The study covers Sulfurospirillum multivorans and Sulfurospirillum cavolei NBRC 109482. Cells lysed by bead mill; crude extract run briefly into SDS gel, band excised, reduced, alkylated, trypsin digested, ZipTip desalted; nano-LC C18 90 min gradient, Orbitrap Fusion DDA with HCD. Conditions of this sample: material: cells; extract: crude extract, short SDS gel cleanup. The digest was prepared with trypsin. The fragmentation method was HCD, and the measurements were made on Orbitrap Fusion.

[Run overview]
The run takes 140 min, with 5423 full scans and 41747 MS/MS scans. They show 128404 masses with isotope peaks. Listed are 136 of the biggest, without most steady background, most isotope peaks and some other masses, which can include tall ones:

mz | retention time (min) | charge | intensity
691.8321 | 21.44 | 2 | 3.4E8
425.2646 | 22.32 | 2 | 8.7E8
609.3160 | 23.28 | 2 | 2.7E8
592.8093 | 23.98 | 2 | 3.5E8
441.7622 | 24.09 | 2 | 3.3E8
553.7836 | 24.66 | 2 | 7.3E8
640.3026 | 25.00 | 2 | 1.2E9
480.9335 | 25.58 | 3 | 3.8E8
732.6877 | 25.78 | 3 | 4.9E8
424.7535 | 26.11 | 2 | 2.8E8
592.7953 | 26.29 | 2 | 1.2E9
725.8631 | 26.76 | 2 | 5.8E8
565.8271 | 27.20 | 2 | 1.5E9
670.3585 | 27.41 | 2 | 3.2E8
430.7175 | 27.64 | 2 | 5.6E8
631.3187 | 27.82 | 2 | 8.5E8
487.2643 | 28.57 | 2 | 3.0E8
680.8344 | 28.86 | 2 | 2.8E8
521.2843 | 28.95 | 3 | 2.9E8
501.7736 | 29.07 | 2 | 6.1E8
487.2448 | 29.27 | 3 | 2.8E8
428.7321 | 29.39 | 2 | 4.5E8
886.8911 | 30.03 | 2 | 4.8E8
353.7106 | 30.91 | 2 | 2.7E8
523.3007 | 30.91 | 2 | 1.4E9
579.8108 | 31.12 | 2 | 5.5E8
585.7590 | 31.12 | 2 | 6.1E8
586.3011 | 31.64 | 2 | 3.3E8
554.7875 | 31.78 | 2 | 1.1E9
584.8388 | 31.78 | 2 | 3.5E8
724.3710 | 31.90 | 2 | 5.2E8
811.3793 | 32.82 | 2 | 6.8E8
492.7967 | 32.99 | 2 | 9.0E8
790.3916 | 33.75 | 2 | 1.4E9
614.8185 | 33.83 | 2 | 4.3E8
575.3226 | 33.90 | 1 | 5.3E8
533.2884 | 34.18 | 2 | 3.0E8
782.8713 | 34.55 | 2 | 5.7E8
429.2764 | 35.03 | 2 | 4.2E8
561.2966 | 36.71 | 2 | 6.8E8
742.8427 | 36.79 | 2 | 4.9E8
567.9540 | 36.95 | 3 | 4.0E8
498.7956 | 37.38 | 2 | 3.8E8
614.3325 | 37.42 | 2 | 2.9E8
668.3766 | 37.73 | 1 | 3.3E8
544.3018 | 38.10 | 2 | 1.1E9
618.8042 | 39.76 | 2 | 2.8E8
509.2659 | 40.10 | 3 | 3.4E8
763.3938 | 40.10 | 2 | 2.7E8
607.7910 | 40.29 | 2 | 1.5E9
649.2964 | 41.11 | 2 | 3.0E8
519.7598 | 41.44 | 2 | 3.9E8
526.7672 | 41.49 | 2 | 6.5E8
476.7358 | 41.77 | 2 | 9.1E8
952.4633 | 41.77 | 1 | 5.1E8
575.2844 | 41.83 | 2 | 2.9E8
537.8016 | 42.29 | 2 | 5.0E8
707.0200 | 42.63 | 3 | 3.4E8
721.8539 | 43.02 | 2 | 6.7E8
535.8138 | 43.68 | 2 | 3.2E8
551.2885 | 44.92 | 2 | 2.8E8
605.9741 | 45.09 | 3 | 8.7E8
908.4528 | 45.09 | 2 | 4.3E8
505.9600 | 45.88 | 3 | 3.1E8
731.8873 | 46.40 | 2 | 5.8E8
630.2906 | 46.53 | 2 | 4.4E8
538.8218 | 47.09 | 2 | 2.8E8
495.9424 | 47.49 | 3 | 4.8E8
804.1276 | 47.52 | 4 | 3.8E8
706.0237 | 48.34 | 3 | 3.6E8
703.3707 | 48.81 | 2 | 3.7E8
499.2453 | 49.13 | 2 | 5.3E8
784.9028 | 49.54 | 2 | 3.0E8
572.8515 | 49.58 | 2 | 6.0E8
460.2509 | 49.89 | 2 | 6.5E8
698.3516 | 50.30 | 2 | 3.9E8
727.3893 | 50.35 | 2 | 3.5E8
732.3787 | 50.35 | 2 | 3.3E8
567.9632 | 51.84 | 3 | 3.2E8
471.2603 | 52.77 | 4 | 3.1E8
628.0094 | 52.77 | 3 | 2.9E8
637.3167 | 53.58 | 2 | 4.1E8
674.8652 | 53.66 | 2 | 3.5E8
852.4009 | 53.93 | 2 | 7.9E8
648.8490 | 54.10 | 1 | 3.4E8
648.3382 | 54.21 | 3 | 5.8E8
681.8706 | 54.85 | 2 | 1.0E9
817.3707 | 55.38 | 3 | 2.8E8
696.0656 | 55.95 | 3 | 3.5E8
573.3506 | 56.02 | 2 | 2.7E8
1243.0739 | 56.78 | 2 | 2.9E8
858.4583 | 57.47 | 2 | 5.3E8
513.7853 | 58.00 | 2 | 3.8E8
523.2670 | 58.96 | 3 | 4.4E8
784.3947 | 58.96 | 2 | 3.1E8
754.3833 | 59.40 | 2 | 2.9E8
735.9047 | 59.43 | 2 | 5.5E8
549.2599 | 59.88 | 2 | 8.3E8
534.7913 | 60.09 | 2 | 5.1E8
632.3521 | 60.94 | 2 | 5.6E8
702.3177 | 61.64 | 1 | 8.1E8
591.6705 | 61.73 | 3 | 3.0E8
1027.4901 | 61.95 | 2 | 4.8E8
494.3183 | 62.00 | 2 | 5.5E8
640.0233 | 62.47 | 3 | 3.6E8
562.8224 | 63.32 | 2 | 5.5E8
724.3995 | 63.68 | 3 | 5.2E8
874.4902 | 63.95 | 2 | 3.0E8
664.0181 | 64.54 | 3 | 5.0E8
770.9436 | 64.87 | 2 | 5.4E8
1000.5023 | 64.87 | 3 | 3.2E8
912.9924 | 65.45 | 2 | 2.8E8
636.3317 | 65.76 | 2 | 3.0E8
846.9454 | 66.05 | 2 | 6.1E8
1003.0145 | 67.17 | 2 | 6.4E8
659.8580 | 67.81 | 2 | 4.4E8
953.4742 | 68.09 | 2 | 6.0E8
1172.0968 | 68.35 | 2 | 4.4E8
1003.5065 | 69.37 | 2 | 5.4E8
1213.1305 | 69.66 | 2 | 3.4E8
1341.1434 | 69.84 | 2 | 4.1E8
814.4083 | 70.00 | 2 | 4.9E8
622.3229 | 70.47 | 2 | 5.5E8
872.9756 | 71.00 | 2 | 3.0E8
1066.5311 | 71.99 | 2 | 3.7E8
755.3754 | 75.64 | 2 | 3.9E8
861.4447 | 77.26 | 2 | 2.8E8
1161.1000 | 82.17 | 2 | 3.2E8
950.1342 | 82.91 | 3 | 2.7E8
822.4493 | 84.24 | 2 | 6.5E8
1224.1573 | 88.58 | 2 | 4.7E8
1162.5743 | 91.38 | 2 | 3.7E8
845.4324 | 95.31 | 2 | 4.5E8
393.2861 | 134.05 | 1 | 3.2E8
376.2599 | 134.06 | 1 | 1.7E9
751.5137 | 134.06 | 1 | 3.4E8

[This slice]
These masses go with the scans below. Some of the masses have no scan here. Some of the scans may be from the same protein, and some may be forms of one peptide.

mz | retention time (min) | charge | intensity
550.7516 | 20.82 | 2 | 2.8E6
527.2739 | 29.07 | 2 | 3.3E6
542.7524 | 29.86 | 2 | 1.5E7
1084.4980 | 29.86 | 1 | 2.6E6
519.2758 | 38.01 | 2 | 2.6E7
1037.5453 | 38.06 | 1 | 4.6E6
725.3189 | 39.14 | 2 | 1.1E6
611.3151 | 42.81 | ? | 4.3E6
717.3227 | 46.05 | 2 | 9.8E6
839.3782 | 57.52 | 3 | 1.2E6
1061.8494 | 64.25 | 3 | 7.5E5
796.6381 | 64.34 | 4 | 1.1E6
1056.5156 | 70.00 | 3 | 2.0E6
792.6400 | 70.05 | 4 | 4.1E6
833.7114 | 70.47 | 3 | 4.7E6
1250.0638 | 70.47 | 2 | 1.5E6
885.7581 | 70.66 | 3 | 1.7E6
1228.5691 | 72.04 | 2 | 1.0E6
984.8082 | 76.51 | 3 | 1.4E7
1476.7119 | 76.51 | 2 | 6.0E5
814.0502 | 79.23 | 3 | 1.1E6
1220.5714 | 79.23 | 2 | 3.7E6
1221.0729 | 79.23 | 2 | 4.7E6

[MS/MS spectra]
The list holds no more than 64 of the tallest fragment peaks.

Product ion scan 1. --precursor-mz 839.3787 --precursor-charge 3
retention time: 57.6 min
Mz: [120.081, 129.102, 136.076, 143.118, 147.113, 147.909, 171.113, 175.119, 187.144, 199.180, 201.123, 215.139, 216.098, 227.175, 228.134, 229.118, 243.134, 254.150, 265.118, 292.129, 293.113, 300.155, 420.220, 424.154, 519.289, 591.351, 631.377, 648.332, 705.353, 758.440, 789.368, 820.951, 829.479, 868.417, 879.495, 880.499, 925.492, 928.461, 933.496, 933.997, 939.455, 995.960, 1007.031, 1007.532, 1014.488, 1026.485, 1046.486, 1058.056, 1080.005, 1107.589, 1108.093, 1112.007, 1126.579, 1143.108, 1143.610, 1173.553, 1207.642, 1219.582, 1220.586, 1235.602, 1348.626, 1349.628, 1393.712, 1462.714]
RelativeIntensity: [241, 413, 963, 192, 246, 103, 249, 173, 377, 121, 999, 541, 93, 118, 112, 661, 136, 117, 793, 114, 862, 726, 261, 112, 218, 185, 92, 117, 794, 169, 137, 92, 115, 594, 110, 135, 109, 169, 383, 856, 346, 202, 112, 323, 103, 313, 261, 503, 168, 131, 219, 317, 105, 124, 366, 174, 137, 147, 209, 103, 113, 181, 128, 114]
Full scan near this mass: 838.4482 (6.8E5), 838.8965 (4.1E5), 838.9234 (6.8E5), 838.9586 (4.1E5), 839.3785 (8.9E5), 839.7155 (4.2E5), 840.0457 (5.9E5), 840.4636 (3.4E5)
Assignment: YEMTGDQLKEM[Oxidation]FSAYGEVSSAR as its M+1 isotope - near certain, 99%
Source protein: RNP-1 like RNA-binding protein (SMUL_3236, A0AA86AR54)
Annotated peaks: 120.081 -> immonium F, 136.076 -> immonium Y, 175.119 -> y1, 265.118 -> a2, 292.129 -> AYG internal, 293.113 -> b2, 420.220 -> y4, 424.154 -> b3, 519.289 -> y5, 648.332 -> y6, 705.353 -> y7, 789.368 -> y14++, 868.417 -> y8, 939.455 -> y9, 995.960 -> y18++, 1014.488 -> y19-CH4SO++, 1026.485 -> y10, 1046.486 -> y19++, 1080.005 -> y20-CH4SO++, 1112.007 -> y20++, 1173.553 -> y11

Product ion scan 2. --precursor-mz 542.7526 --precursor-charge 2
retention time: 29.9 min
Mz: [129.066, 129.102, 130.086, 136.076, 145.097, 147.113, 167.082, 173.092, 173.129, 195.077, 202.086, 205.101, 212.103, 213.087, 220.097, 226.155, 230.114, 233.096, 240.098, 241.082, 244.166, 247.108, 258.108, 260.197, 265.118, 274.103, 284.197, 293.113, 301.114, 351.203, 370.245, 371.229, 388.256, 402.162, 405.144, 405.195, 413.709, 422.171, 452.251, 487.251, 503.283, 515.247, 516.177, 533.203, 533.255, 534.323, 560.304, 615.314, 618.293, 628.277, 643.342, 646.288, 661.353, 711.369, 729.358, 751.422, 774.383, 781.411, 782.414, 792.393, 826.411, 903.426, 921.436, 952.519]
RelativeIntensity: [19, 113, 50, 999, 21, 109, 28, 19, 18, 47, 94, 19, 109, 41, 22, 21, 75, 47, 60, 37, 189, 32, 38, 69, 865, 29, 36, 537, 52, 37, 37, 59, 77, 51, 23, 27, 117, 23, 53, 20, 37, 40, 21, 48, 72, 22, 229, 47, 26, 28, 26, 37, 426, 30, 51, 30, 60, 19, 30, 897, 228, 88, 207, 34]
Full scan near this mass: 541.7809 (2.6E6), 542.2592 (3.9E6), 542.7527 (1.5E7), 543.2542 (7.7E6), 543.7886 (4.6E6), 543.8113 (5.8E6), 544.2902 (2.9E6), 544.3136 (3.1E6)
Assignment: YEMTGDQLK - near certain, 99%
Source protein: RNP-1 like RNA-binding protein (SMUL_3236, A0AA86AR54)
Annotated peaks: 129.102 -> y1-H2O, 130.086 -> y1-NH3, 136.076 -> immonium Y, 147.113 -> y1, 205.101 -> MT-CO internal, 233.096 -> MT internal, 260.197 -> y2, 265.118 -> a2, 274.103 -> TGD internal, 293.113 -> b2, 301.114 -> GDQ internal, 370.245 -> y3-H2O, 371.229 -> y3-NH3, 388.256 -> y3, 402.162 -> TGDQ internal, 405.144 -> MTGD internal, 503.283 -> y4, 560.304 -> y5, 643.342 -> y6-H2O, 661.353 -> y6, 774.383 -> y7-H2O, 792.393 -> y7, 903.426 -> y8-H2O, 921.436 -> y8

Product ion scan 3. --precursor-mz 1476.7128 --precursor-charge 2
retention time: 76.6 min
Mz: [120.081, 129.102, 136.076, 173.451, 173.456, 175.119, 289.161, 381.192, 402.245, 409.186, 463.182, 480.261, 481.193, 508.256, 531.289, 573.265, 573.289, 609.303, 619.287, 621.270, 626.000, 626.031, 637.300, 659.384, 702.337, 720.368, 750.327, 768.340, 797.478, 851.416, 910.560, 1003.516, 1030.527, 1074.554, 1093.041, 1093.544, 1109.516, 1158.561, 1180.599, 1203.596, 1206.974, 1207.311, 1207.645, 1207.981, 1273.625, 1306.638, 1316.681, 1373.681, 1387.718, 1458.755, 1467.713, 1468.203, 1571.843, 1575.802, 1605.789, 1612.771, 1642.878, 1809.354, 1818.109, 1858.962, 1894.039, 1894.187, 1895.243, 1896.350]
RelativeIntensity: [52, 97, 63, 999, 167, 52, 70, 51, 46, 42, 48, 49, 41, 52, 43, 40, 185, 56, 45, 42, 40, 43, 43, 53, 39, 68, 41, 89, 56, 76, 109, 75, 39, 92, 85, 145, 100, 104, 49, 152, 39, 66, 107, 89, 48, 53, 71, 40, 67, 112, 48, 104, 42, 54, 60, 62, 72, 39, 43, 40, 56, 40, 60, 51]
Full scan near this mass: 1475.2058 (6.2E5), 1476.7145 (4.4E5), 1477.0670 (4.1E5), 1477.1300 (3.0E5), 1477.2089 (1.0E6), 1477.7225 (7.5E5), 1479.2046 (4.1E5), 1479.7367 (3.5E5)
Assignment: GFGFVEMPNDSEALAAIEATNEKEIGGR - near certain, 99%
Source protein: RNP-1 like RNA-binding protein (SMUL_3236, A0AA86AR54)
Annotated peaks: 120.081 -> immonium F, 175.119 -> y1, 289.161 -> y3, 381.192 -> a4, 402.245 -> y4, 409.186 -> b4, 480.261 -> a5, 508.256 -> b5, 531.289 -> y5, 609.303 -> a6, 619.287 -> b6-H2O, 637.300 -> b6, 659.384 -> y6, 750.327 -> b7-H2O, 768.340 -> b7, 1003.516 -> y9, 1074.554 -> y10, 1093.041 -> y21++, 1093.544 -> y21++ iso1, 1158.561 -> y22++, 1203.596 -> y11, 1316.681 -> y12, 1387.718 -> y13, 1458.755 -> y14, 1467.713 -> precursor-H2O++, 1468.203 -> precursor-NH3++, 1571.843 -> y15, 1642.878 -> y16, 1858.962 -> y18

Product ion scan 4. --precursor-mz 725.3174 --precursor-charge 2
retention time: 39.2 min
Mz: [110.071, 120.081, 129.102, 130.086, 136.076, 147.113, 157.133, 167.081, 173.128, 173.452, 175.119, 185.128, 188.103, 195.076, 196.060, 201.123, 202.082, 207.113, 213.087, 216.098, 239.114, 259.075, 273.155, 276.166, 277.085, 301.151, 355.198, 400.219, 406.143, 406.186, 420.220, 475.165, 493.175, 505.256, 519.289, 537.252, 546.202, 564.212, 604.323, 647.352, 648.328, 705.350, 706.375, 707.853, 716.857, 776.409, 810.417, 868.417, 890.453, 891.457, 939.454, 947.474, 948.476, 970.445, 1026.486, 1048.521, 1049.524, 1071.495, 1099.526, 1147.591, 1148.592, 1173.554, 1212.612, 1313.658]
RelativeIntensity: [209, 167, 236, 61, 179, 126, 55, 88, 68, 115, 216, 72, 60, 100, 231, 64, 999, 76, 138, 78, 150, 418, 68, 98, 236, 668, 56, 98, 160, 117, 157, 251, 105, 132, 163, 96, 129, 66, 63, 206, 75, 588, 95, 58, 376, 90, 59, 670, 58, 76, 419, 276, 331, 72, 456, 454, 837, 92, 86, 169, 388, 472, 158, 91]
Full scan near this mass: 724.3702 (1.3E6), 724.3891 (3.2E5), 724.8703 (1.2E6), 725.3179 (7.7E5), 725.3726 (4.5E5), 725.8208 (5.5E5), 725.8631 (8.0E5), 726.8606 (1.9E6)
Assignment: EM[Oxidation]FSAYGEVSSAR - near certain, 99%
Source protein: RNP-1 like RNA-binding protein (SMUL_3236, A0AA86AR54)
Annotated peaks: 120.081 -> immonium F, 136.076 -> immonium Y, 175.119 -> y1, 213.087 -> b2-CH4SO, 259.075 -> b2-H2O, 277.085 -> b2, 406.143 -> b3-H2O, 420.220 -> y4, 493.175 -> b4-H2O, 519.289 -> y5, 564.212 -> b5-H2O, 648.328 -> y6, 705.350 -> y7, 868.417 -> y8, 939.454 -> y9, 1026.486 -> y10, 1173.554 -> y11
Another precursor seems to contribute: SNVVTGNATVVAC[Carbamidomethyl]R, charge 2, m/z 724.37; its peaks: 202.082 -> b2, 301.151 -> b3, 400.219 -> b4, 406.186 -> y3, 505.256 -> y4, 604.323 -> y5, 776.409 -> y7, 890.453 -> y8, 947.474 -> y9, 1048.521 -> y10, 1147.591 -> y11

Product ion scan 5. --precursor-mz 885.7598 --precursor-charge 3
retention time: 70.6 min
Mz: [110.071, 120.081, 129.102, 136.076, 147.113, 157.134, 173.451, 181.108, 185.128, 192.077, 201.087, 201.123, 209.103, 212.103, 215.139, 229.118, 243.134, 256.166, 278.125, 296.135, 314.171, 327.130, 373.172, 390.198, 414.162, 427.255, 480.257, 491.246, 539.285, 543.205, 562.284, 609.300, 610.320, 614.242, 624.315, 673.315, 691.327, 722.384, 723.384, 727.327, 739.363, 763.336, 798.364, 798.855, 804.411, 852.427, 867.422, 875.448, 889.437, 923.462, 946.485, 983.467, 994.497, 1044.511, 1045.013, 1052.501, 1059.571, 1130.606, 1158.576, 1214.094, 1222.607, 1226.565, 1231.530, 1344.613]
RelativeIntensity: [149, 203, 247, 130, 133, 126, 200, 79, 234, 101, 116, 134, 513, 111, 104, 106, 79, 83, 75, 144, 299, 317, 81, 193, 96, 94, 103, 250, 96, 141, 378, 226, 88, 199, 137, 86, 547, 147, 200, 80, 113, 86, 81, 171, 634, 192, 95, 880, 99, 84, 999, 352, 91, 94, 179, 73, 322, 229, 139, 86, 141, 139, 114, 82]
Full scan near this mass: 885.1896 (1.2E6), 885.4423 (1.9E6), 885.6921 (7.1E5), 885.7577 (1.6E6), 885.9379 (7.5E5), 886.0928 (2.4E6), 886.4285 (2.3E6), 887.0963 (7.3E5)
Assignment: SKGFGFVEMPNDSEALAAIEATNEK - near certain, 99%
Source protein: RNP-1 like RNA-binding protein (SMUL_3236, A0AA86AR54)
Annotated peaks: 120.081 -> immonium F, 129.102 -> y1-H2O, 147.113 -> y1, 157.134 -> AL-CO internal, 185.128 -> AL internal, 201.087 -> EA internal, 201.123 -> VE-CO internal, 212.103 -> PN internal, 215.139 -> IE-CO internal, 229.118 -> VE internal, 243.134 -> IE internal, 256.166 -> ALA internal, 314.171 -> EAL internal, 327.130 -> PND internal, 373.172 -> y3-NH3, 390.198 -> y3, 414.162 -> PNDS internal, 491.246 -> y4, 543.205 -> PNDSE internal, 562.284 -> y5, 614.242 -> PNDSEA internal, 624.315 -> b6, 673.315 -> y6-H2O, 691.327 -> y6, 723.384 -> b7, 763.336 -> b14++, 798.855 -> b15++, 804.411 -> y7, 852.427 -> b8, 875.448 -> y8, 946.485 -> y9, 983.467 -> b9, 1059.571 -> y10, 1130.606 -> y11
Another precursor seems to contribute: AHSIAEISNATQNIFEHVHLVSSNAQEASSFAK, charge 4, m/z 885.19; its peaks: 209.103 -> b2, 296.135 -> b3, 480.257 -> b5, 539.285 -> y5, 609.300 -> b6, 610.320 -> y6, 722.384 -> b7, 739.363 -> y7, 867.422 -> y8, 923.462 -> b9, 994.497 -> b10, 1052.501 -> y10, 1226.565 -> y12

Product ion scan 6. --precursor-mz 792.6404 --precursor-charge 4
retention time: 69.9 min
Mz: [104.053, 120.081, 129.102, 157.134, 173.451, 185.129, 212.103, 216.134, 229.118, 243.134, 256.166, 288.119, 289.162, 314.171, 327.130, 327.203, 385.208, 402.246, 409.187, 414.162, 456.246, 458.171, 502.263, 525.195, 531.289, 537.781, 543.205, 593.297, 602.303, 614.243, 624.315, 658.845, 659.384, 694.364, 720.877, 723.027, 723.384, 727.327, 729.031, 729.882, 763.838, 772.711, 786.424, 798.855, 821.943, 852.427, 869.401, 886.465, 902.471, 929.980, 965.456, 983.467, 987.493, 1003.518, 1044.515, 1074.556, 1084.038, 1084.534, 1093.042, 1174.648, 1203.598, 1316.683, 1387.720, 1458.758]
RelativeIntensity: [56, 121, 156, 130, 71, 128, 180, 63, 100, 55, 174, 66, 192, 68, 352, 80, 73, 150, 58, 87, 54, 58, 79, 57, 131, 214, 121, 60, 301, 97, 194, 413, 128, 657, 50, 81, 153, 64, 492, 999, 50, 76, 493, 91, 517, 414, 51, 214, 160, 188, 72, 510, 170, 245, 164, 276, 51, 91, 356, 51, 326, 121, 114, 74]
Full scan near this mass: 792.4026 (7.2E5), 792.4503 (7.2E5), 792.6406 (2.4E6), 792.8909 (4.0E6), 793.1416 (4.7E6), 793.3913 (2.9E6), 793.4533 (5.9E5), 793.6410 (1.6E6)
Relative to scan 3, the neutral mass is about 215.12 Da heavier. Recurring here: that scan's y6, y9, y10, y11, y12, y13, y14 and y21++. Moved by the same mass: scan 3's b4 to 624.315 (b6 here), b5 to 723.384 (b7 here), b6 to 852.427 (b8 here), b7 to 983.467 (b9 here).
Assignment: SKGFGFVEMPNDSEALAAIEATNEKEIGGR - near certain, 99%
Source protein: RNP-1 like RNA-binding protein (SMUL_3236, A0AA86AR54)
Annotated peaks: 104.053 -> immonium M, 120.081 -> immonium F, 157.134 -> AL-CO internal, 185.129 -> AL internal, 212.103 -> PN internal, 216.134 -> b2, 229.118 -> VE internal, 243.134 -> IE internal, 256.166 -> ALA internal, 288.119 -> SEA internal, 289.162 -> y3, 314.171 -> EAL internal, 327.130 -> PND internal, 327.203 -> ALAA internal, 385.208 -> EALA internal, 402.246 -> y4, 409.187 -> GFGF internal, 414.162 -> PNDS internal, 458.171 -> MPND internal, 502.263 -> y9++, 531.289 -> y5, 537.781 -> y10++, 543.205 -> PNDSE internal, 593.297 -> y11-H2O++, 602.303 -> y11++, 614.243 -> PNDSEA internal, 624.315 -> b6, 658.845 -> y12++, 659.384 -> y6, 694.364 -> y13++, 720.877 -> y14-H2O++, 723.384 -> b7, 729.031 -> y21+++, 729.882 -> y14++, 772.711 -> y22+++, 786.424 -> y15++, 798.855 -> b15++, 821.943 -> y16++, 852.427 -> b8, 886.465 -> y17++, 902.471 -> y8, 929.980 -> y18++, 965.456 -> b9-H2O, 983.467 -> b9, 987.493 -> y19++, 1003.518 -> y9, 1044.515 -> y20++, 1074.556 -> y10, 1084.038 -> y21-H2O++, 1084.534 -> y21-NH3++, 1093.042 -> y21++, 1203.598 -> y11, 1316.683 -> y12, 1387.720 -> y13, 1458.758 -> y14

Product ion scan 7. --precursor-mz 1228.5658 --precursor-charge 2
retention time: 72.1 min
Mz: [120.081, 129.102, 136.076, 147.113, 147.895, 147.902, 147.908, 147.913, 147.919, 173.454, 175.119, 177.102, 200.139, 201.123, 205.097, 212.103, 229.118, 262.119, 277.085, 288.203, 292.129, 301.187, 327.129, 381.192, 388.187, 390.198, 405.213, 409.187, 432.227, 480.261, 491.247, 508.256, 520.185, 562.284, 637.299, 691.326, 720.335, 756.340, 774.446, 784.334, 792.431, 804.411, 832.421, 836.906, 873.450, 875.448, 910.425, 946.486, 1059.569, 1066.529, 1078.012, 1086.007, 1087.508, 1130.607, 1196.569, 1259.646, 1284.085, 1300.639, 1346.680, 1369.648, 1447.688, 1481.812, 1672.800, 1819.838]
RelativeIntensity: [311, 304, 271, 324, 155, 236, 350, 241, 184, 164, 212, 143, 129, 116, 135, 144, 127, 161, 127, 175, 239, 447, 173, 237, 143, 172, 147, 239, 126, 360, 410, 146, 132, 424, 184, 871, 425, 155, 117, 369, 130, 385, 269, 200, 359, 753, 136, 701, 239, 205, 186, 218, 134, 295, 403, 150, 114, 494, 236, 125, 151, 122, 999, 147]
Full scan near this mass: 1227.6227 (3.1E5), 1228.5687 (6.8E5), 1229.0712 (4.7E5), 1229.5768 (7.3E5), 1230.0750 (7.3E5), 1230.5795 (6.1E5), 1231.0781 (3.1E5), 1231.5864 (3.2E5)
Relative to scan 5, the neutral mass is about 199.14 Da lighter. Recurring here: that scan's y4, y5, y6, y7, y8, y9, y10 and y11. Moved by the same mass: scan 5's b9 to 784.334 (b7 here).
Assignment: GFGFVEM[Oxidation]PNDSEALAAIEATNEK - near certain, 99%
Source protein: RNP-1 like RNA-binding protein (SMUL_3236, A0AA86AR54)
Annotated peaks: 120.081 -> immonium F, 129.102 -> y1-H2O, 147.113 -> y1, 177.102 -> a2, 201.123 -> VE-CO internal, 205.097 -> b2, 212.103 -> PN internal, 229.118 -> VE internal, 262.119 -> b3, 277.085 -> EM[Oxidation] internal, 327.129 -> PND internal, 381.192 -> a4, 390.198 -> y3, 409.187 -> b4, 480.261 -> a5, 491.247 -> y4, 508.256 -> b5, 562.284 -> y5, 637.299 -> b6, 691.326 -> y6, 720.335 -> b7-CH4SO, 756.340 -> a7, 784.334 -> b7, 804.411 -> y7, 836.906 -> y16++, 875.448 -> y8, 910.425 -> y17++, 946.486 -> y9, 1059.569 -> y10, 1130.607 -> y11, 1196.569 -> precursor-CH4SO++, 1259.646 -> y12, 1346.680 -> y13, 1672.800 -> y16, 1819.838 -> y17

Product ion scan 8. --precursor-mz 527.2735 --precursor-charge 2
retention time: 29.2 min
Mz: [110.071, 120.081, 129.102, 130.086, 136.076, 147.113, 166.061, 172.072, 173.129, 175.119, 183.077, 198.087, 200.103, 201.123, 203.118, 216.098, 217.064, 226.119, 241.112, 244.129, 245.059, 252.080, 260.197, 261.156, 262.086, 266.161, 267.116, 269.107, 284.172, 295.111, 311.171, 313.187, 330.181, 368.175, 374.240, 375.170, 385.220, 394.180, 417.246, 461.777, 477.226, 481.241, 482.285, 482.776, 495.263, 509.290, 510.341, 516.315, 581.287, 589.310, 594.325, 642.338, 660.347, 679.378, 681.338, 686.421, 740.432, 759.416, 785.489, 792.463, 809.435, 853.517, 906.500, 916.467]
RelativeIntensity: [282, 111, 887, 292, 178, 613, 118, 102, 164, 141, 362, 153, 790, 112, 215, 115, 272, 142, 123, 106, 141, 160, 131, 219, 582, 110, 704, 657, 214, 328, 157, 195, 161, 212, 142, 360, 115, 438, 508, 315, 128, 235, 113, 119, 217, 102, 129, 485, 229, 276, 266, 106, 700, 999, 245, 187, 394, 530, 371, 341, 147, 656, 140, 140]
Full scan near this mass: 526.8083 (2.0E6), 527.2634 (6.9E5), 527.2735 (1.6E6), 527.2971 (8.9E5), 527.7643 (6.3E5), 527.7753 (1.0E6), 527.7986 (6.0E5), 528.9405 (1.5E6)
Assignment: M[Oxidation]NIYVGNVK - near certain, 98%
Source protein: RNP-1 like RNA-binding protein (SMUL_3236, A0AA86AR54)
Annotated peaks: 129.102 -> y1-H2O, 130.086 -> y1-NH3, 136.076 -> immonium Y, 147.113 -> y1, 198.087 -> b2-CH4SO, 245.059 -> b2-NH3, 262.086 -> b2, 311.171 -> b3-CH4SO, 375.170 -> b3, 417.246 -> y4, 516.315 -> y5, 679.378 -> y6, 792.463 -> y7, 906.500 -> y8
Another precursor seems to contribute: M[Oxidation]FVAGFTHK, charge 2, m/z 527.26; its peaks: 284.172 -> y2, 295.111 -> b2, 385.220 -> y3, 394.180 -> b3, 589.310 -> y5, 660.347 -> y6, 759.416 -> y7

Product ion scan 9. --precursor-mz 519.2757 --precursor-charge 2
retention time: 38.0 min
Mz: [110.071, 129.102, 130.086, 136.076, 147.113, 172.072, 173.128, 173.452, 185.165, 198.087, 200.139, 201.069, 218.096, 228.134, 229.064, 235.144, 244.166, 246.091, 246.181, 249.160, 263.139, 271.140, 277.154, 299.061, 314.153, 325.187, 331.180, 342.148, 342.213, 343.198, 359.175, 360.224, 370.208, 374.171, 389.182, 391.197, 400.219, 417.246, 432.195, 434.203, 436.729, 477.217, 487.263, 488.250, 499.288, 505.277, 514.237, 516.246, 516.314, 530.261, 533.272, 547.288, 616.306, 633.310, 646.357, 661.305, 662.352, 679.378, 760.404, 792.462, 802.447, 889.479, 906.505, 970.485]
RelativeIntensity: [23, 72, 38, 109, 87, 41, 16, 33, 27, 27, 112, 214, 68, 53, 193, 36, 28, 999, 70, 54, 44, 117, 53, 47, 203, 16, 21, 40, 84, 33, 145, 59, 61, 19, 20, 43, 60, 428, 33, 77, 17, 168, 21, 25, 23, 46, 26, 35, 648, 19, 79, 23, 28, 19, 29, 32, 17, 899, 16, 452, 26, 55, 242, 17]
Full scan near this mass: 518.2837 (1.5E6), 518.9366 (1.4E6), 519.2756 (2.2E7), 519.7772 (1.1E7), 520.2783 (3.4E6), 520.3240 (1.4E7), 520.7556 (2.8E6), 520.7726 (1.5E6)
Compared with scan 8, this peptide measures about 16.00 Da lighter. Shared peaks include scan 8's y1, y4, y5, y6, y7 and y8. Moved by the same mass: that scan's b2 to 246.091, b3 to 359.175.
Assignment: MNIYVGNVK - near certain, 99%
Source protein: RNP-1 like RNA-binding protein (SMUL_3236, A0AA86AR54)
Annotated peaks: 129.102 -> y1-H2O, 130.086 -> y1-NH3, 136.076 -> immonium Y, 147.113 -> y1, 172.072 -> GN internal, 200.139 -> NI-CO internal, 218.096 -> a2, 228.134 -> NI internal, 229.064 -> b2-NH3, 235.144 -> YV-CO internal, 246.091 -> b2, 246.181 -> y2, 249.160 -> IY-CO internal, 263.139 -> YV internal, 271.140 -> VGN internal, 277.154 -> IY internal, 331.180 -> a3, 342.148 -> b3-NH3, 342.213 -> y3-H2O, 343.198 -> y3-NH3, 359.175 -> b3, 360.224 -> y3, 370.208 -> VGNV internal, 391.197 -> NIY internal, 400.219 -> y4-NH3, 417.246 -> y4, 434.203 -> YVGN internal, 499.288 -> y5-NH3, 516.314 -> y5, 661.305 -> b6-NH3, 662.352 -> y6-NH3, 679.378 -> y6, 792.462 -> y7, 889.479 -> y8-NH3, 906.505 -> y8

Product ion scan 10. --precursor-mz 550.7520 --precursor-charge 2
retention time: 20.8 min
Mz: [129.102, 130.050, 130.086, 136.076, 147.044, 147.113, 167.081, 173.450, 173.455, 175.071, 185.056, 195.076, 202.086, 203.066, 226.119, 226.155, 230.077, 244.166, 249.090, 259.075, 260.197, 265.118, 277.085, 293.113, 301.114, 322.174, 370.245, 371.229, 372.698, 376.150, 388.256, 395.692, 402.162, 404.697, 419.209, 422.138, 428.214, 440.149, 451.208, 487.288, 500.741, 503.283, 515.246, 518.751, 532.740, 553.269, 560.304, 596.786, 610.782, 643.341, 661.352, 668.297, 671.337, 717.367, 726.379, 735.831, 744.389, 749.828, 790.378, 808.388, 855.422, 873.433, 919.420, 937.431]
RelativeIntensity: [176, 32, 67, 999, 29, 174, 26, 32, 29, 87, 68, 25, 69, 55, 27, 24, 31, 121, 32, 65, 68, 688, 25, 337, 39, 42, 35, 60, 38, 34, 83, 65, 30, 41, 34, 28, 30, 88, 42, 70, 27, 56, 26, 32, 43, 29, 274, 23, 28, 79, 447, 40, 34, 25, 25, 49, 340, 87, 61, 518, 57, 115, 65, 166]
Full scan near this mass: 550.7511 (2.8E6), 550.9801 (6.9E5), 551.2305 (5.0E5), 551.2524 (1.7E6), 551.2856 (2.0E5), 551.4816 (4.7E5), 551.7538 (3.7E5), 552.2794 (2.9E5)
Compared with scan 2, this peptide measures about 16.00 Da heavier. Recurring here: scan 2's b2, y1, y2, y3, y4, y5 and y6. Moved by the same mass: that scan's y7 to 808.388, y8 to 937.431.
Assignment: YEM[Oxidation]TGDQLK - near certain, 99%
Source protein: RNP-1 like RNA-binding protein (SMUL_3236, A0AA86AR54)
Annotated peaks: 129.102 -> y1-H2O, 130.086 -> y1-NH3, 136.076 -> immonium Y, 147.113 -> y1, 249.090 -> M[Oxidation]T internal, 259.075 -> EM[Oxidation]-H2O internal, 260.197 -> y2, 265.118 -> a2, 277.085 -> EM[Oxidation] internal, 293.113 -> b2, 301.114 -> GDQ internal, 322.174 -> y6-H2O++, 370.245 -> y3-H2O, 371.229 -> y3-NH3, 372.698 -> y7-CH4SO++, 376.150 -> b3-CH4SO, 388.256 -> y3, 395.692 -> y7-H2O++, 402.162 -> TGDQ internal, 404.697 -> y7++, 422.138 -> b3-H2O, 440.149 -> b3, 503.283 -> y4, 518.751 -> precursor-CH4SO++, 560.304 -> y5, 643.341 -> y6-H2O, 661.352 -> y6, 744.389 -> y7-CH4SO, 790.378 -> y7-H2O, 808.388 -> y7, 873.433 -> y8-CH4SO, 919.420 -> y8-H2O, 937.431 -> y8

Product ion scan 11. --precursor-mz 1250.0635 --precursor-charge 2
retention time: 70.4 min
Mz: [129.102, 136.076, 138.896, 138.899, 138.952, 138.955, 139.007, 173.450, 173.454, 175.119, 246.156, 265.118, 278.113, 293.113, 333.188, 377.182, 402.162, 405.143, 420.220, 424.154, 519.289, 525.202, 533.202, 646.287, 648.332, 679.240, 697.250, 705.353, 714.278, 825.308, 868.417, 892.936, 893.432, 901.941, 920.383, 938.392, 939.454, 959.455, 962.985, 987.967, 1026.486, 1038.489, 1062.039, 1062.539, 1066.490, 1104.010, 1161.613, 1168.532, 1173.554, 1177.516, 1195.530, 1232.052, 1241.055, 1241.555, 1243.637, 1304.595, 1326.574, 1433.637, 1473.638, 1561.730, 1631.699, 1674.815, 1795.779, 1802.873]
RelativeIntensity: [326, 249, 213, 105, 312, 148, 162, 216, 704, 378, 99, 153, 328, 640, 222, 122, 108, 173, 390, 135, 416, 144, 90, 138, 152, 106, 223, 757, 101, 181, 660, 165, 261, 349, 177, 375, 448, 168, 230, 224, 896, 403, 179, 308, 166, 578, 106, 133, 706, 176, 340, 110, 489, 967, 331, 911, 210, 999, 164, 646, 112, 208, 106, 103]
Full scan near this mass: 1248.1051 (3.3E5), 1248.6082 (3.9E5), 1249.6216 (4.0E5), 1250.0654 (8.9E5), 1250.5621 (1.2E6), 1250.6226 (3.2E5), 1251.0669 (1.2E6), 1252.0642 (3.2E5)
Against scan 2, the neutral mass is about 1414.62 Da heavier. Shared peaks include that scan's b2. Moved by the same mass: scan 2's y1 to 1561.730 (y14 here), y2 to 1674.815 (y15 here), y3 to 1802.873 (y16 here).
Assignment: YEMTGDQLKEMFSAYGEVSSAR - near certain, 99%
Source protein: RNP-1 like RNA-binding protein (SMUL_3236, A0AA86AR54)
Annotated peaks: 136.076 -> immonium Y, 175.119 -> y1, 246.156 -> y2, 265.118 -> a2, 293.113 -> b2, 333.188 -> y3, 402.162 -> TGDQ internal, 405.143 -> MTGD internal, 420.220 -> y4, 424.154 -> b3, 519.289 -> y5, 525.202 -> b4, 648.332 -> y6, 679.240 -> b6-H2O, 697.250 -> b6, 705.353 -> y7, 825.308 -> b7, 868.417 -> y8, 892.936 -> y16-H2O++, 893.432 -> y16-NH3++, 901.941 -> y16++, 920.383 -> b8-H2O, 938.392 -> b8, 939.454 -> y9, 959.455 -> y17++, 987.967 -> y18++, 1026.486 -> y10, 1038.489 -> y19++, 1066.490 -> b9, 1104.010 -> y20++, 1168.532 -> y21++, 1173.554 -> y11, 1177.516 -> b10-H2O, 1195.530 -> b10, 1241.055 -> precursor-H2O++, 1241.555 -> precursor-NH3++, 1304.595 -> y12, 1326.574 -> b11, 1433.637 -> y13, 1473.638 -> b12, 1561.730 -> y14, 1631.699 -> b14, 1674.815 -> y15, 1802.873 -> y16

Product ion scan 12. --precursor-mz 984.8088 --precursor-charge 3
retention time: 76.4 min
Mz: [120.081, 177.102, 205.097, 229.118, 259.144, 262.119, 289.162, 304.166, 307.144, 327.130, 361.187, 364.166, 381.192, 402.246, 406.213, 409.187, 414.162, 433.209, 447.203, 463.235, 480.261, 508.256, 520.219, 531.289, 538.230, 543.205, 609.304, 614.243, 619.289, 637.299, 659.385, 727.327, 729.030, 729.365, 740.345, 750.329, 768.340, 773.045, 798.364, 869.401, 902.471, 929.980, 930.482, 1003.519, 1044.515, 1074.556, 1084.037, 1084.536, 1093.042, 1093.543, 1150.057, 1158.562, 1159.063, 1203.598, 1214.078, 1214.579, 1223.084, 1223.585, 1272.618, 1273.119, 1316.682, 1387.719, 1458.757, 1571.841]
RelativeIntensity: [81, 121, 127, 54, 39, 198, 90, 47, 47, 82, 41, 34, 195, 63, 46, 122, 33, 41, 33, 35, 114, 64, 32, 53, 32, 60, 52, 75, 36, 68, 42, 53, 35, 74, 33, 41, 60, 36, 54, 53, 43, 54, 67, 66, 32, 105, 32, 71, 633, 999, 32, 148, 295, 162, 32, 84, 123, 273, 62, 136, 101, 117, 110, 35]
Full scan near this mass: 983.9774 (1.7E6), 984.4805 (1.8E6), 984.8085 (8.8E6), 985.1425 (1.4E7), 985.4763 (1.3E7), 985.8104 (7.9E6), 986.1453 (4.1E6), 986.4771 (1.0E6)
Same neutral mass as scan 3, at another charge and at about the same time. Shared peaks include that scan's y10, y11, y12, y13, y14, y15, y21++ and y22++.
Assignment: GFGFVEMPNDSEALAAIEATNEKEIGGR - near certain, 99%
Source protein: RNP-1 like RNA-binding protein (SMUL_3236, A0AA86AR54)
Annotated peaks: 120.081 -> immonium F, 177.102 -> a2, 205.097 -> b2, 229.118 -> VE internal, 262.119 -> b3, 289.162 -> y3, 304.166 -> GFV internal, 327.130 -> PND internal, 381.192 -> a4, 402.246 -> y4, 409.187 -> b4, 414.162 -> PNDS internal, 433.209 -> GFVE internal, 480.261 -> a5, 508.256 -> b5, 531.289 -> y5, 543.205 -> PNDSE internal, 609.304 -> a6, 614.243 -> PNDSEA internal, 619.289 -> b6-H2O, 637.299 -> b6, 659.385 -> y6, 740.345 -> a7, 750.329 -> b7-H2O, 768.340 -> b7, 902.471 -> y8, 929.980 -> y18++, 930.482 -> y18++ iso1, 1003.519 -> y9, 1044.515 -> y20++, 1074.556 -> y10, 1084.037 -> y21-H2O++, 1084.536 -> y21-NH3++, 1093.042 -> y21++, 1093.543 -> y21++ iso1, 1150.057 -> y22-NH3++, 1158.562 -> y22++, 1159.063 -> y22++ iso1, 1203.598 -> y11, 1214.078 -> y23-H2O++, 1214.579 -> y23-NH3++, 1223.084 -> y23++, 1223.585 -> y23++ iso1, 1272.618 -> y24++, 1273.119 -> y24++ iso1, 1316.682 -> y12, 1387.719 -> y13, 1458.757 -> y14, 1571.841 -> y15

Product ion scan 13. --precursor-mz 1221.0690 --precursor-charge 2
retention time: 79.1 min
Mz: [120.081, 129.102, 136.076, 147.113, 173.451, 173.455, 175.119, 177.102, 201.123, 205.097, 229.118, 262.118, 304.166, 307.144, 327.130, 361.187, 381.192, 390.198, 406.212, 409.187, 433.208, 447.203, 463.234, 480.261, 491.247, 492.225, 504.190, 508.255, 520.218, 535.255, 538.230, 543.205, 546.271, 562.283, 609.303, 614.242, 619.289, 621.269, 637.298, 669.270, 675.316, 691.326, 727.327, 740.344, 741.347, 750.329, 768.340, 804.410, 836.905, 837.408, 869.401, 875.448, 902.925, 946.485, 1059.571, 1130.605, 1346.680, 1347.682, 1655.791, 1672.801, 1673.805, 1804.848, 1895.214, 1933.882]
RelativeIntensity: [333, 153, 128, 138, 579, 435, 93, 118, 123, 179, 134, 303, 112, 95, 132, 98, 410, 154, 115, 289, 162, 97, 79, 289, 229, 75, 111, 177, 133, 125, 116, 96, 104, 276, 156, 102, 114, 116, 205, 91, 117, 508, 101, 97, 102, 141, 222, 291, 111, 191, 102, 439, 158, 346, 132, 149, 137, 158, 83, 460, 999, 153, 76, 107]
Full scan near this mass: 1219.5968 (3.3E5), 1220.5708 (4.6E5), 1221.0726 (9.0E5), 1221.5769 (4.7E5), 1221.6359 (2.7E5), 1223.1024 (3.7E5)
Compared with scan 7, the neutral mass is about 14.99 Da lighter. Recurring here: that scan's y5, y6, y7, y8, y9, y10, y11 and y13. Shifted by that mass, divided by the ion's charge: scan 7's y17++ to 902.925.
Assignment: GFGFVEMPN[Deamidated]DSEALAAIEATNEK - toss-up, 50%; alternatively GFGFVEMPNDSEALAAIEATNEK as its M+1 isotope - toss-up, 45%
Source protein: RNP-1 like RNA-binding protein (SMUL_3236, A0AA86AR54)
Annotated peaks for the leading candidate: 120.081 -> immonium F, 129.102 -> y1-H2O, 147.113 -> y1, 177.102 -> a2, 201.123 -> VE-CO internal, 205.097 -> b2, 229.118 -> VE internal, 262.118 -> b3, 304.166 -> GFV internal, 381.192 -> a4, 390.198 -> y3, 409.187 -> b4, 433.208 -> GFVE internal, 480.261 -> a5, 491.247 -> y4, 508.255 -> b5, 562.283 -> y5, 609.303 -> a6, 619.289 -> b6-H2O, 637.298 -> b6, 691.326 -> y6, 740.344 -> a7, 750.329 -> b7-H2O, 768.340 -> b7, 804.410 -> y7, 875.448 -> y8, 902.925 -> y17++, 946.485 -> y9, 1059.571 -> y10, 1130.605 -> y11, 1346.680 -> y13, 1347.682 -> y13 iso1, 1655.791 -> y16-H2O, 1933.882 -> y18

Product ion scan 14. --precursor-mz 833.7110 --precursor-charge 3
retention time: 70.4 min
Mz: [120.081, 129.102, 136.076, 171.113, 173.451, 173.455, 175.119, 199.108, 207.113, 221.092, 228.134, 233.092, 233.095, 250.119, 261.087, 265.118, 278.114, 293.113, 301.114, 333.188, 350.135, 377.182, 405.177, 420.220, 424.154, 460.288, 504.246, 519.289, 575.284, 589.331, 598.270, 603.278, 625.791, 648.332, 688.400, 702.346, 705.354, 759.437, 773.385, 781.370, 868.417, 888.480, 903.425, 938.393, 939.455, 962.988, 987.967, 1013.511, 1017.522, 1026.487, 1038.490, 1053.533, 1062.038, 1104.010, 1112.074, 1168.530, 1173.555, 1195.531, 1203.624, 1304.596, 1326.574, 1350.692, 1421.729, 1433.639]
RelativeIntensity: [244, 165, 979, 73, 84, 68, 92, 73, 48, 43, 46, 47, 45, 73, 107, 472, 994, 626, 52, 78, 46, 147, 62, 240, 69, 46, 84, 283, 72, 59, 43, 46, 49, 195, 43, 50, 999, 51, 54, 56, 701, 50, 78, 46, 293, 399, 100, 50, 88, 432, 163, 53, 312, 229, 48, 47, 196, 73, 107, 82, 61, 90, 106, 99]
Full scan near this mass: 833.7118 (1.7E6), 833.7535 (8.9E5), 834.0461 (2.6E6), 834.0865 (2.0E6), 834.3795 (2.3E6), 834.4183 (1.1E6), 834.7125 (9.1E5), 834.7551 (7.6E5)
The same neutral mass as scan 11, at another charge and at about the same time. Recurring here: scan 11's y10, y11, y12, y13, y18++, y19++, y20++ and y21++.
Assignment: YEMTGDQLKEMFSAYGEVSSAR - near certain, 99%
Source protein: RNP-1 like RNA-binding protein (SMUL_3236, A0AA86AR54)
Annotated peaks: 120.081 -> immonium F, 136.076 -> immonium Y, 175.119 -> y1, 221.092 -> YG internal, 233.095 -> MT internal, 265.118 -> a2, 293.113 -> b2, 301.114 -> GDQ internal, 333.188 -> y3, 350.135 -> YGE internal, 420.220 -> y4, 424.154 -> b3, 519.289 -> y5, 598.270 -> b10++, 648.332 -> y6, 705.354 -> y7, 781.370 -> y14++, 868.417 -> y8, 938.393 -> b8, 939.455 -> y9, 987.967 -> y18++, 1026.487 -> y10, 1038.490 -> y19++, 1104.010 -> y20++, 1168.530 -> y21++, 1173.555 -> y11, 1195.531 -> b10, 1304.596 -> y12, 1326.574 -> b11, 1433.639 -> y13

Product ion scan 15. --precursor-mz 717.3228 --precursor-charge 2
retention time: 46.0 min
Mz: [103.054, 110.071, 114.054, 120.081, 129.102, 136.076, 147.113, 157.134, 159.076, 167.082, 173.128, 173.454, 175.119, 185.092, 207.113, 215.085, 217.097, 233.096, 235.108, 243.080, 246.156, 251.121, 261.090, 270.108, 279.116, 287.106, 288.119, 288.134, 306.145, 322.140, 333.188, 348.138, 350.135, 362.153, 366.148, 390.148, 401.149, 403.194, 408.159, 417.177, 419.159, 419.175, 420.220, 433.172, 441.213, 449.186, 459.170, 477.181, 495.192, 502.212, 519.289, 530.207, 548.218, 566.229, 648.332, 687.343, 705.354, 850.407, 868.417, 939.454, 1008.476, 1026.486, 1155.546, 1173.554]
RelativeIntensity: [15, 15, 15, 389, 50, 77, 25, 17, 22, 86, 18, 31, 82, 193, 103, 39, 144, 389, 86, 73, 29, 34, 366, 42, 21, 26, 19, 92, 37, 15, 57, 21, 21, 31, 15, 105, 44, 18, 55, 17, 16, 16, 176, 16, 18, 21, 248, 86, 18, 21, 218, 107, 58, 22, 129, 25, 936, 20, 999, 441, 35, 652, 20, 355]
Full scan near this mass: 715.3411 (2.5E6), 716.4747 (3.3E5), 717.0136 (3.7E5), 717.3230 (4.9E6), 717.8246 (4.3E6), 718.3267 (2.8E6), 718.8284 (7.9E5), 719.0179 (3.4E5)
Against scan 4, the neutral mass is about 15.99 Da lighter. Recurring here: that scan's y4, y5, y6, y7, y8, y9, y10 and y11. Moved by the same mass: scan 4's b2 to 261.090.
Assignment: EMFSAYGEVSSAR - near certain, 99%
Source protein: RNP-1 like RNA-binding protein (SMUL_3236, A0AA86AR54)
Annotated peaks: 120.081 -> immonium F, 136.076 -> immonium Y, 159.076 -> SA internal, 175.119 -> y1, 207.113 -> FS-CO internal, 217.097 -> FS-H2O internal, 233.096 -> a2, 235.108 -> FS internal, 243.080 -> b2-H2O, 246.156 -> y2, 251.121 -> MF-CO internal, 261.090 -> b2, 279.116 -> MF internal, 288.134 -> FSA-H2O internal, 306.145 -> FSA internal, 322.140 -> SAY internal, 333.188 -> y3, 348.138 -> MFS-H2O internal, 350.135 -> YGE internal, 366.148 -> MFS internal, 390.148 -> b3-H2O, 403.194 -> y4-NH3, 408.159 -> b3, 420.220 -> y4, 477.181 -> b4-H2O, 495.192 -> b4, 519.289 -> y5, 548.218 -> b5-H2O, 566.229 -> b5, 648.332 -> y6, 687.343 -> y7-H2O, 705.354 -> y7, 850.407 -> y8-H2O, 868.417 -> y8, 939.454 -> y9, 1008.476 -> y10-H2O, 1026.486 -> y10, 1155.546 -> y11-H2O, 1173.554 -> y11

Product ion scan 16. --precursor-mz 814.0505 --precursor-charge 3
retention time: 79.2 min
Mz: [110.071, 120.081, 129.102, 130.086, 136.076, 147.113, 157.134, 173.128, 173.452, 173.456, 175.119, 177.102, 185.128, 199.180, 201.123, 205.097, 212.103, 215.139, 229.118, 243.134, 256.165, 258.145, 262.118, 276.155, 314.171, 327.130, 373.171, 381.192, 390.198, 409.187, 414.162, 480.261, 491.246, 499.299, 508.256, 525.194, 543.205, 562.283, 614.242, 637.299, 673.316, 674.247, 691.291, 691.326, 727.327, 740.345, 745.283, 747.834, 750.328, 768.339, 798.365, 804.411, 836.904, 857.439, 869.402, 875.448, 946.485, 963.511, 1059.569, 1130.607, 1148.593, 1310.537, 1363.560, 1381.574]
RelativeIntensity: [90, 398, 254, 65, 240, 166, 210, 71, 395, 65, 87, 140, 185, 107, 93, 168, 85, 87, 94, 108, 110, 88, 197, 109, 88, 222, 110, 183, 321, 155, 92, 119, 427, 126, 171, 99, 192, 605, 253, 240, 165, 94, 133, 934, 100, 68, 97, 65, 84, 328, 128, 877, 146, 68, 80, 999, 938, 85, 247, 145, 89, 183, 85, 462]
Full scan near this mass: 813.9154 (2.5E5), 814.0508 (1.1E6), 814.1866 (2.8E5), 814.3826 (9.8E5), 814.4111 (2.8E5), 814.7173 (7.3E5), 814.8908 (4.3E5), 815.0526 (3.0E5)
Against scan 7, this peptide measures about 15.99 Da lighter. Recurring here: that scan's y5, y6, y7, y8, y9, y10, y11 and y16++. Moved by the same mass: scan 7's b7 to 768.339.
Assignment: GFGFVEMPNDSEALAAIEATNEK - near certain, 99%
Source protein: RNP-1 like RNA-binding protein (SMUL_3236, A0AA86AR54)
Annotated peaks: 120.081 -> immonium F, 129.102 -> y1-H2O, 130.086 -> y1-NH3, 147.113 -> y1, 157.134 -> AL-CO internal, 177.102 -> a2, 185.128 -> AL internal, 201.123 -> VE-CO internal, 205.097 -> b2, 212.103 -> PN internal, 215.139 -> IE-CO internal, 229.118 -> VE internal, 243.134 -> IE internal, 256.165 -> ALA internal, 258.145 -> y2-H2O, 262.118 -> b3, 276.155 -> y2, 314.171 -> EAL internal, 327.130 -> PND internal, 373.171 -> y3-NH3, 381.192 -> a4, 390.198 -> y3, 409.187 -> b4, 414.162 -> PNDS internal, 480.261 -> a5, 491.246 -> y4, 508.256 -> b5, 543.205 -> PNDSE internal, 562.283 -> y5, 614.242 -> PNDSEA internal, 637.299 -> b6, 673.316 -> y6-H2O, 691.326 -> y6, 740.345 -> a7, 750.328 -> b7-H2O, 768.339 -> b7, 804.411 -> y7, 836.904 -> y16++, 857.439 -> y8-H2O, 875.448 -> y8, 946.485 -> y9, 1059.569 -> y10, 1130.607 -> y11, 1310.537 -> b12, 1363.560 -> b13-H2O, 1381.574 -> b13

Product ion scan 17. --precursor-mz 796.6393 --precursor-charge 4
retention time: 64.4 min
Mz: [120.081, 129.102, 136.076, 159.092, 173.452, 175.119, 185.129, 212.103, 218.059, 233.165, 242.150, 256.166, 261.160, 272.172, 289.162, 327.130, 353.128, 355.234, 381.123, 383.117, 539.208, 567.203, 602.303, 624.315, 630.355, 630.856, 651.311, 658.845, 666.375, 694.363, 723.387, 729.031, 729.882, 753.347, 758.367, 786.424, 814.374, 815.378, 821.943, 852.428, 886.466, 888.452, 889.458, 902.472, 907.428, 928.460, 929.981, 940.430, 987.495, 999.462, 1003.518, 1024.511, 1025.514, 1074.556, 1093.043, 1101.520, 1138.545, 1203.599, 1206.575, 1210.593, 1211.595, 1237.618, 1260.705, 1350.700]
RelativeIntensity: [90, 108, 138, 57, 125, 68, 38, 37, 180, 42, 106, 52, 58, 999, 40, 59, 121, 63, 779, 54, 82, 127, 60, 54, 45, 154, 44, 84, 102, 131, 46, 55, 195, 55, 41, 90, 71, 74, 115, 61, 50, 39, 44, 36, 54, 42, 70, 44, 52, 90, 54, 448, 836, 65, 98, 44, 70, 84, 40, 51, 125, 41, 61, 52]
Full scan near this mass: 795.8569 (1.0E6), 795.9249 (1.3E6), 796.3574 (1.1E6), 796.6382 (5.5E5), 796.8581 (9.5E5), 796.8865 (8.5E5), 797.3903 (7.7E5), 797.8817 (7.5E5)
Relative to scan 6, this peptide measures about 16.00 Da heavier. Shared peaks include scan 6's y14++, y15++, y16++, y17++, y18++, y19++, y21++ and y21+++. Moved by the same mass: that scan's b9 to 999.462.
Assignment: SKGFGFVEM[Oxidation]PNDSEALAAIEATNEKEIGGR - near certain, 99%
Source protein: RNP-1 like RNA-binding protein (SMUL_3236, A0AA86AR54)
Annotated peaks: 120.081 -> immonium F, 175.119 -> y1, 256.166 -> ALA internal, 289.162 -> y3, 327.130 -> PND internal, 602.303 -> y11++, 624.315 -> b6, 658.845 -> y12++, 694.363 -> y13++, 723.387 -> b7, 729.031 -> y21+++, 729.882 -> y14++, 786.424 -> y15++, 821.943 -> y16++, 852.428 -> b8, 886.466 -> y17++, 902.472 -> y8, 929.981 -> y18++, 987.495 -> y19++, 999.462 -> b9, 1003.518 -> y9, 1074.556 -> y10, 1093.043 -> y21++, 1203.599 -> y11
Another precursor seems to contribute: C[Carbamidomethyl]GYWPIYTYDPR, charge 2, m/z 795.86; its peaks: 218.059 -> b2, 272.172 -> y2, 381.123 -> b3, 567.203 -> b4, 651.311 -> y5, 814.374 -> y6, 1024.511 -> y8, 1210.593 -> y9

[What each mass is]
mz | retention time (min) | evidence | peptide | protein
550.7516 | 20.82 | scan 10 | YEM[Oxidation]TGDQLK | RNP-1 like RNA-binding protein (A0AA86AR54)
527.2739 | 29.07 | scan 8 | M[Oxidation]NIYVGNVK | RNP-1 like RNA-binding protein (A0AA86AR54)
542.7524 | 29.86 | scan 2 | YEMTGDQLK | RNP-1 like RNA-binding protein (A0AA86AR54)
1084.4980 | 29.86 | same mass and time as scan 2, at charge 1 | YEMTGDQLK | RNP-1 like RNA-binding protein (A0AA86AR54)
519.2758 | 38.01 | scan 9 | MNIYVGNVK | RNP-1 like RNA-binding protein (A0AA86AR54)
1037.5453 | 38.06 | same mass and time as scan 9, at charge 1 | MNIYVGNVK | RNP-1 like RNA-binding protein (A0AA86AR54)
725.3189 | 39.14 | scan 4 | EM[Oxidation]FSAYGEVSSAR | RNP-1 like RNA-binding protein (A0AA86AR54)
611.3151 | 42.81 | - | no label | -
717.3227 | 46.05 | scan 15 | EMFSAYGEVSSAR | RNP-1 like RNA-binding protein (A0AA86AR54)
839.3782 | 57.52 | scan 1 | YEMTGDQLKEM[Oxidation]FSAYGEVSSAR as its M+1 isotope | RNP-1 like RNA-binding protein (A0AA86AR54)
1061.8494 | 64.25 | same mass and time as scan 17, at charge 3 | SKGFGFVEM[Oxidation]PNDSEALAAIEATNEKEIGGR | RNP-1 like RNA-binding protein (A0AA86AR54)
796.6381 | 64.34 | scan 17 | SKGFGFVEM[Oxidation]PNDSEALAAIEATNEKEIGGR | RNP-1 like RNA-binding protein (A0AA86AR54)
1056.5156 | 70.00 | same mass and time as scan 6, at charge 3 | SKGFGFVEMPNDSEALAAIEATNEKEIGGR | RNP-1 like RNA-binding protein (A0AA86AR54)
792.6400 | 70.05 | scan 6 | SKGFGFVEMPNDSEALAAIEATNEKEIGGR | RNP-1 like RNA-binding protein (A0AA86AR54)
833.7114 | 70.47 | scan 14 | YEMTGDQLKEMFSAYGEVSSAR | RNP-1 like RNA-binding protein (A0AA86AR54)
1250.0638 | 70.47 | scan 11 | YEMTGDQLKEMFSAYGEVSSAR | RNP-1 like RNA-binding protein (A0AA86AR54)
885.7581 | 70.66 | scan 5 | SKGFGFVEMPNDSEALAAIEATNEK | RNP-1 like RNA-binding protein (A0AA86AR54)
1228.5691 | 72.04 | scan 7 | GFGFVEM[Oxidation]PNDSEALAAIEATNEK | RNP-1 like RNA-binding protein (A0AA86AR54)
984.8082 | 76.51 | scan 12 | GFGFVEMPNDSEALAAIEATNEKEIGGR | RNP-1 like RNA-binding protein (A0AA86AR54)
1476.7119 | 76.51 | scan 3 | GFGFVEMPNDSEALAAIEATNEKEIGGR | RNP-1 like RNA-binding protein (A0AA86AR54)
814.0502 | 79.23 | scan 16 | GFGFVEMPNDSEALAAIEATNEK | RNP-1 like RNA-binding protein (A0AA86AR54)
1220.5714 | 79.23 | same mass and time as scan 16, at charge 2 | GFGFVEMPNDSEALAAIEATNEK | RNP-1 like RNA-binding protein (A0AA86AR54)
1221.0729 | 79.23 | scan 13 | GFGFVEMPN[Deamidated]DSEALAAIEATNEK (uncertain) | RNP-1 like RNA-binding protein (A0AA86AR54)

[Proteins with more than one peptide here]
- Scans 1, 2, 3, 4, 5, 6, 7, 8, 9, 10, 11, 12, 13, 14, 15, 16 and 17: 8 peptides of RNP-1 like RNA-binding protein (SMUL_3236, A0AA86AR54). These scans cover residues 1-31 and 41-70 of its 92 residues.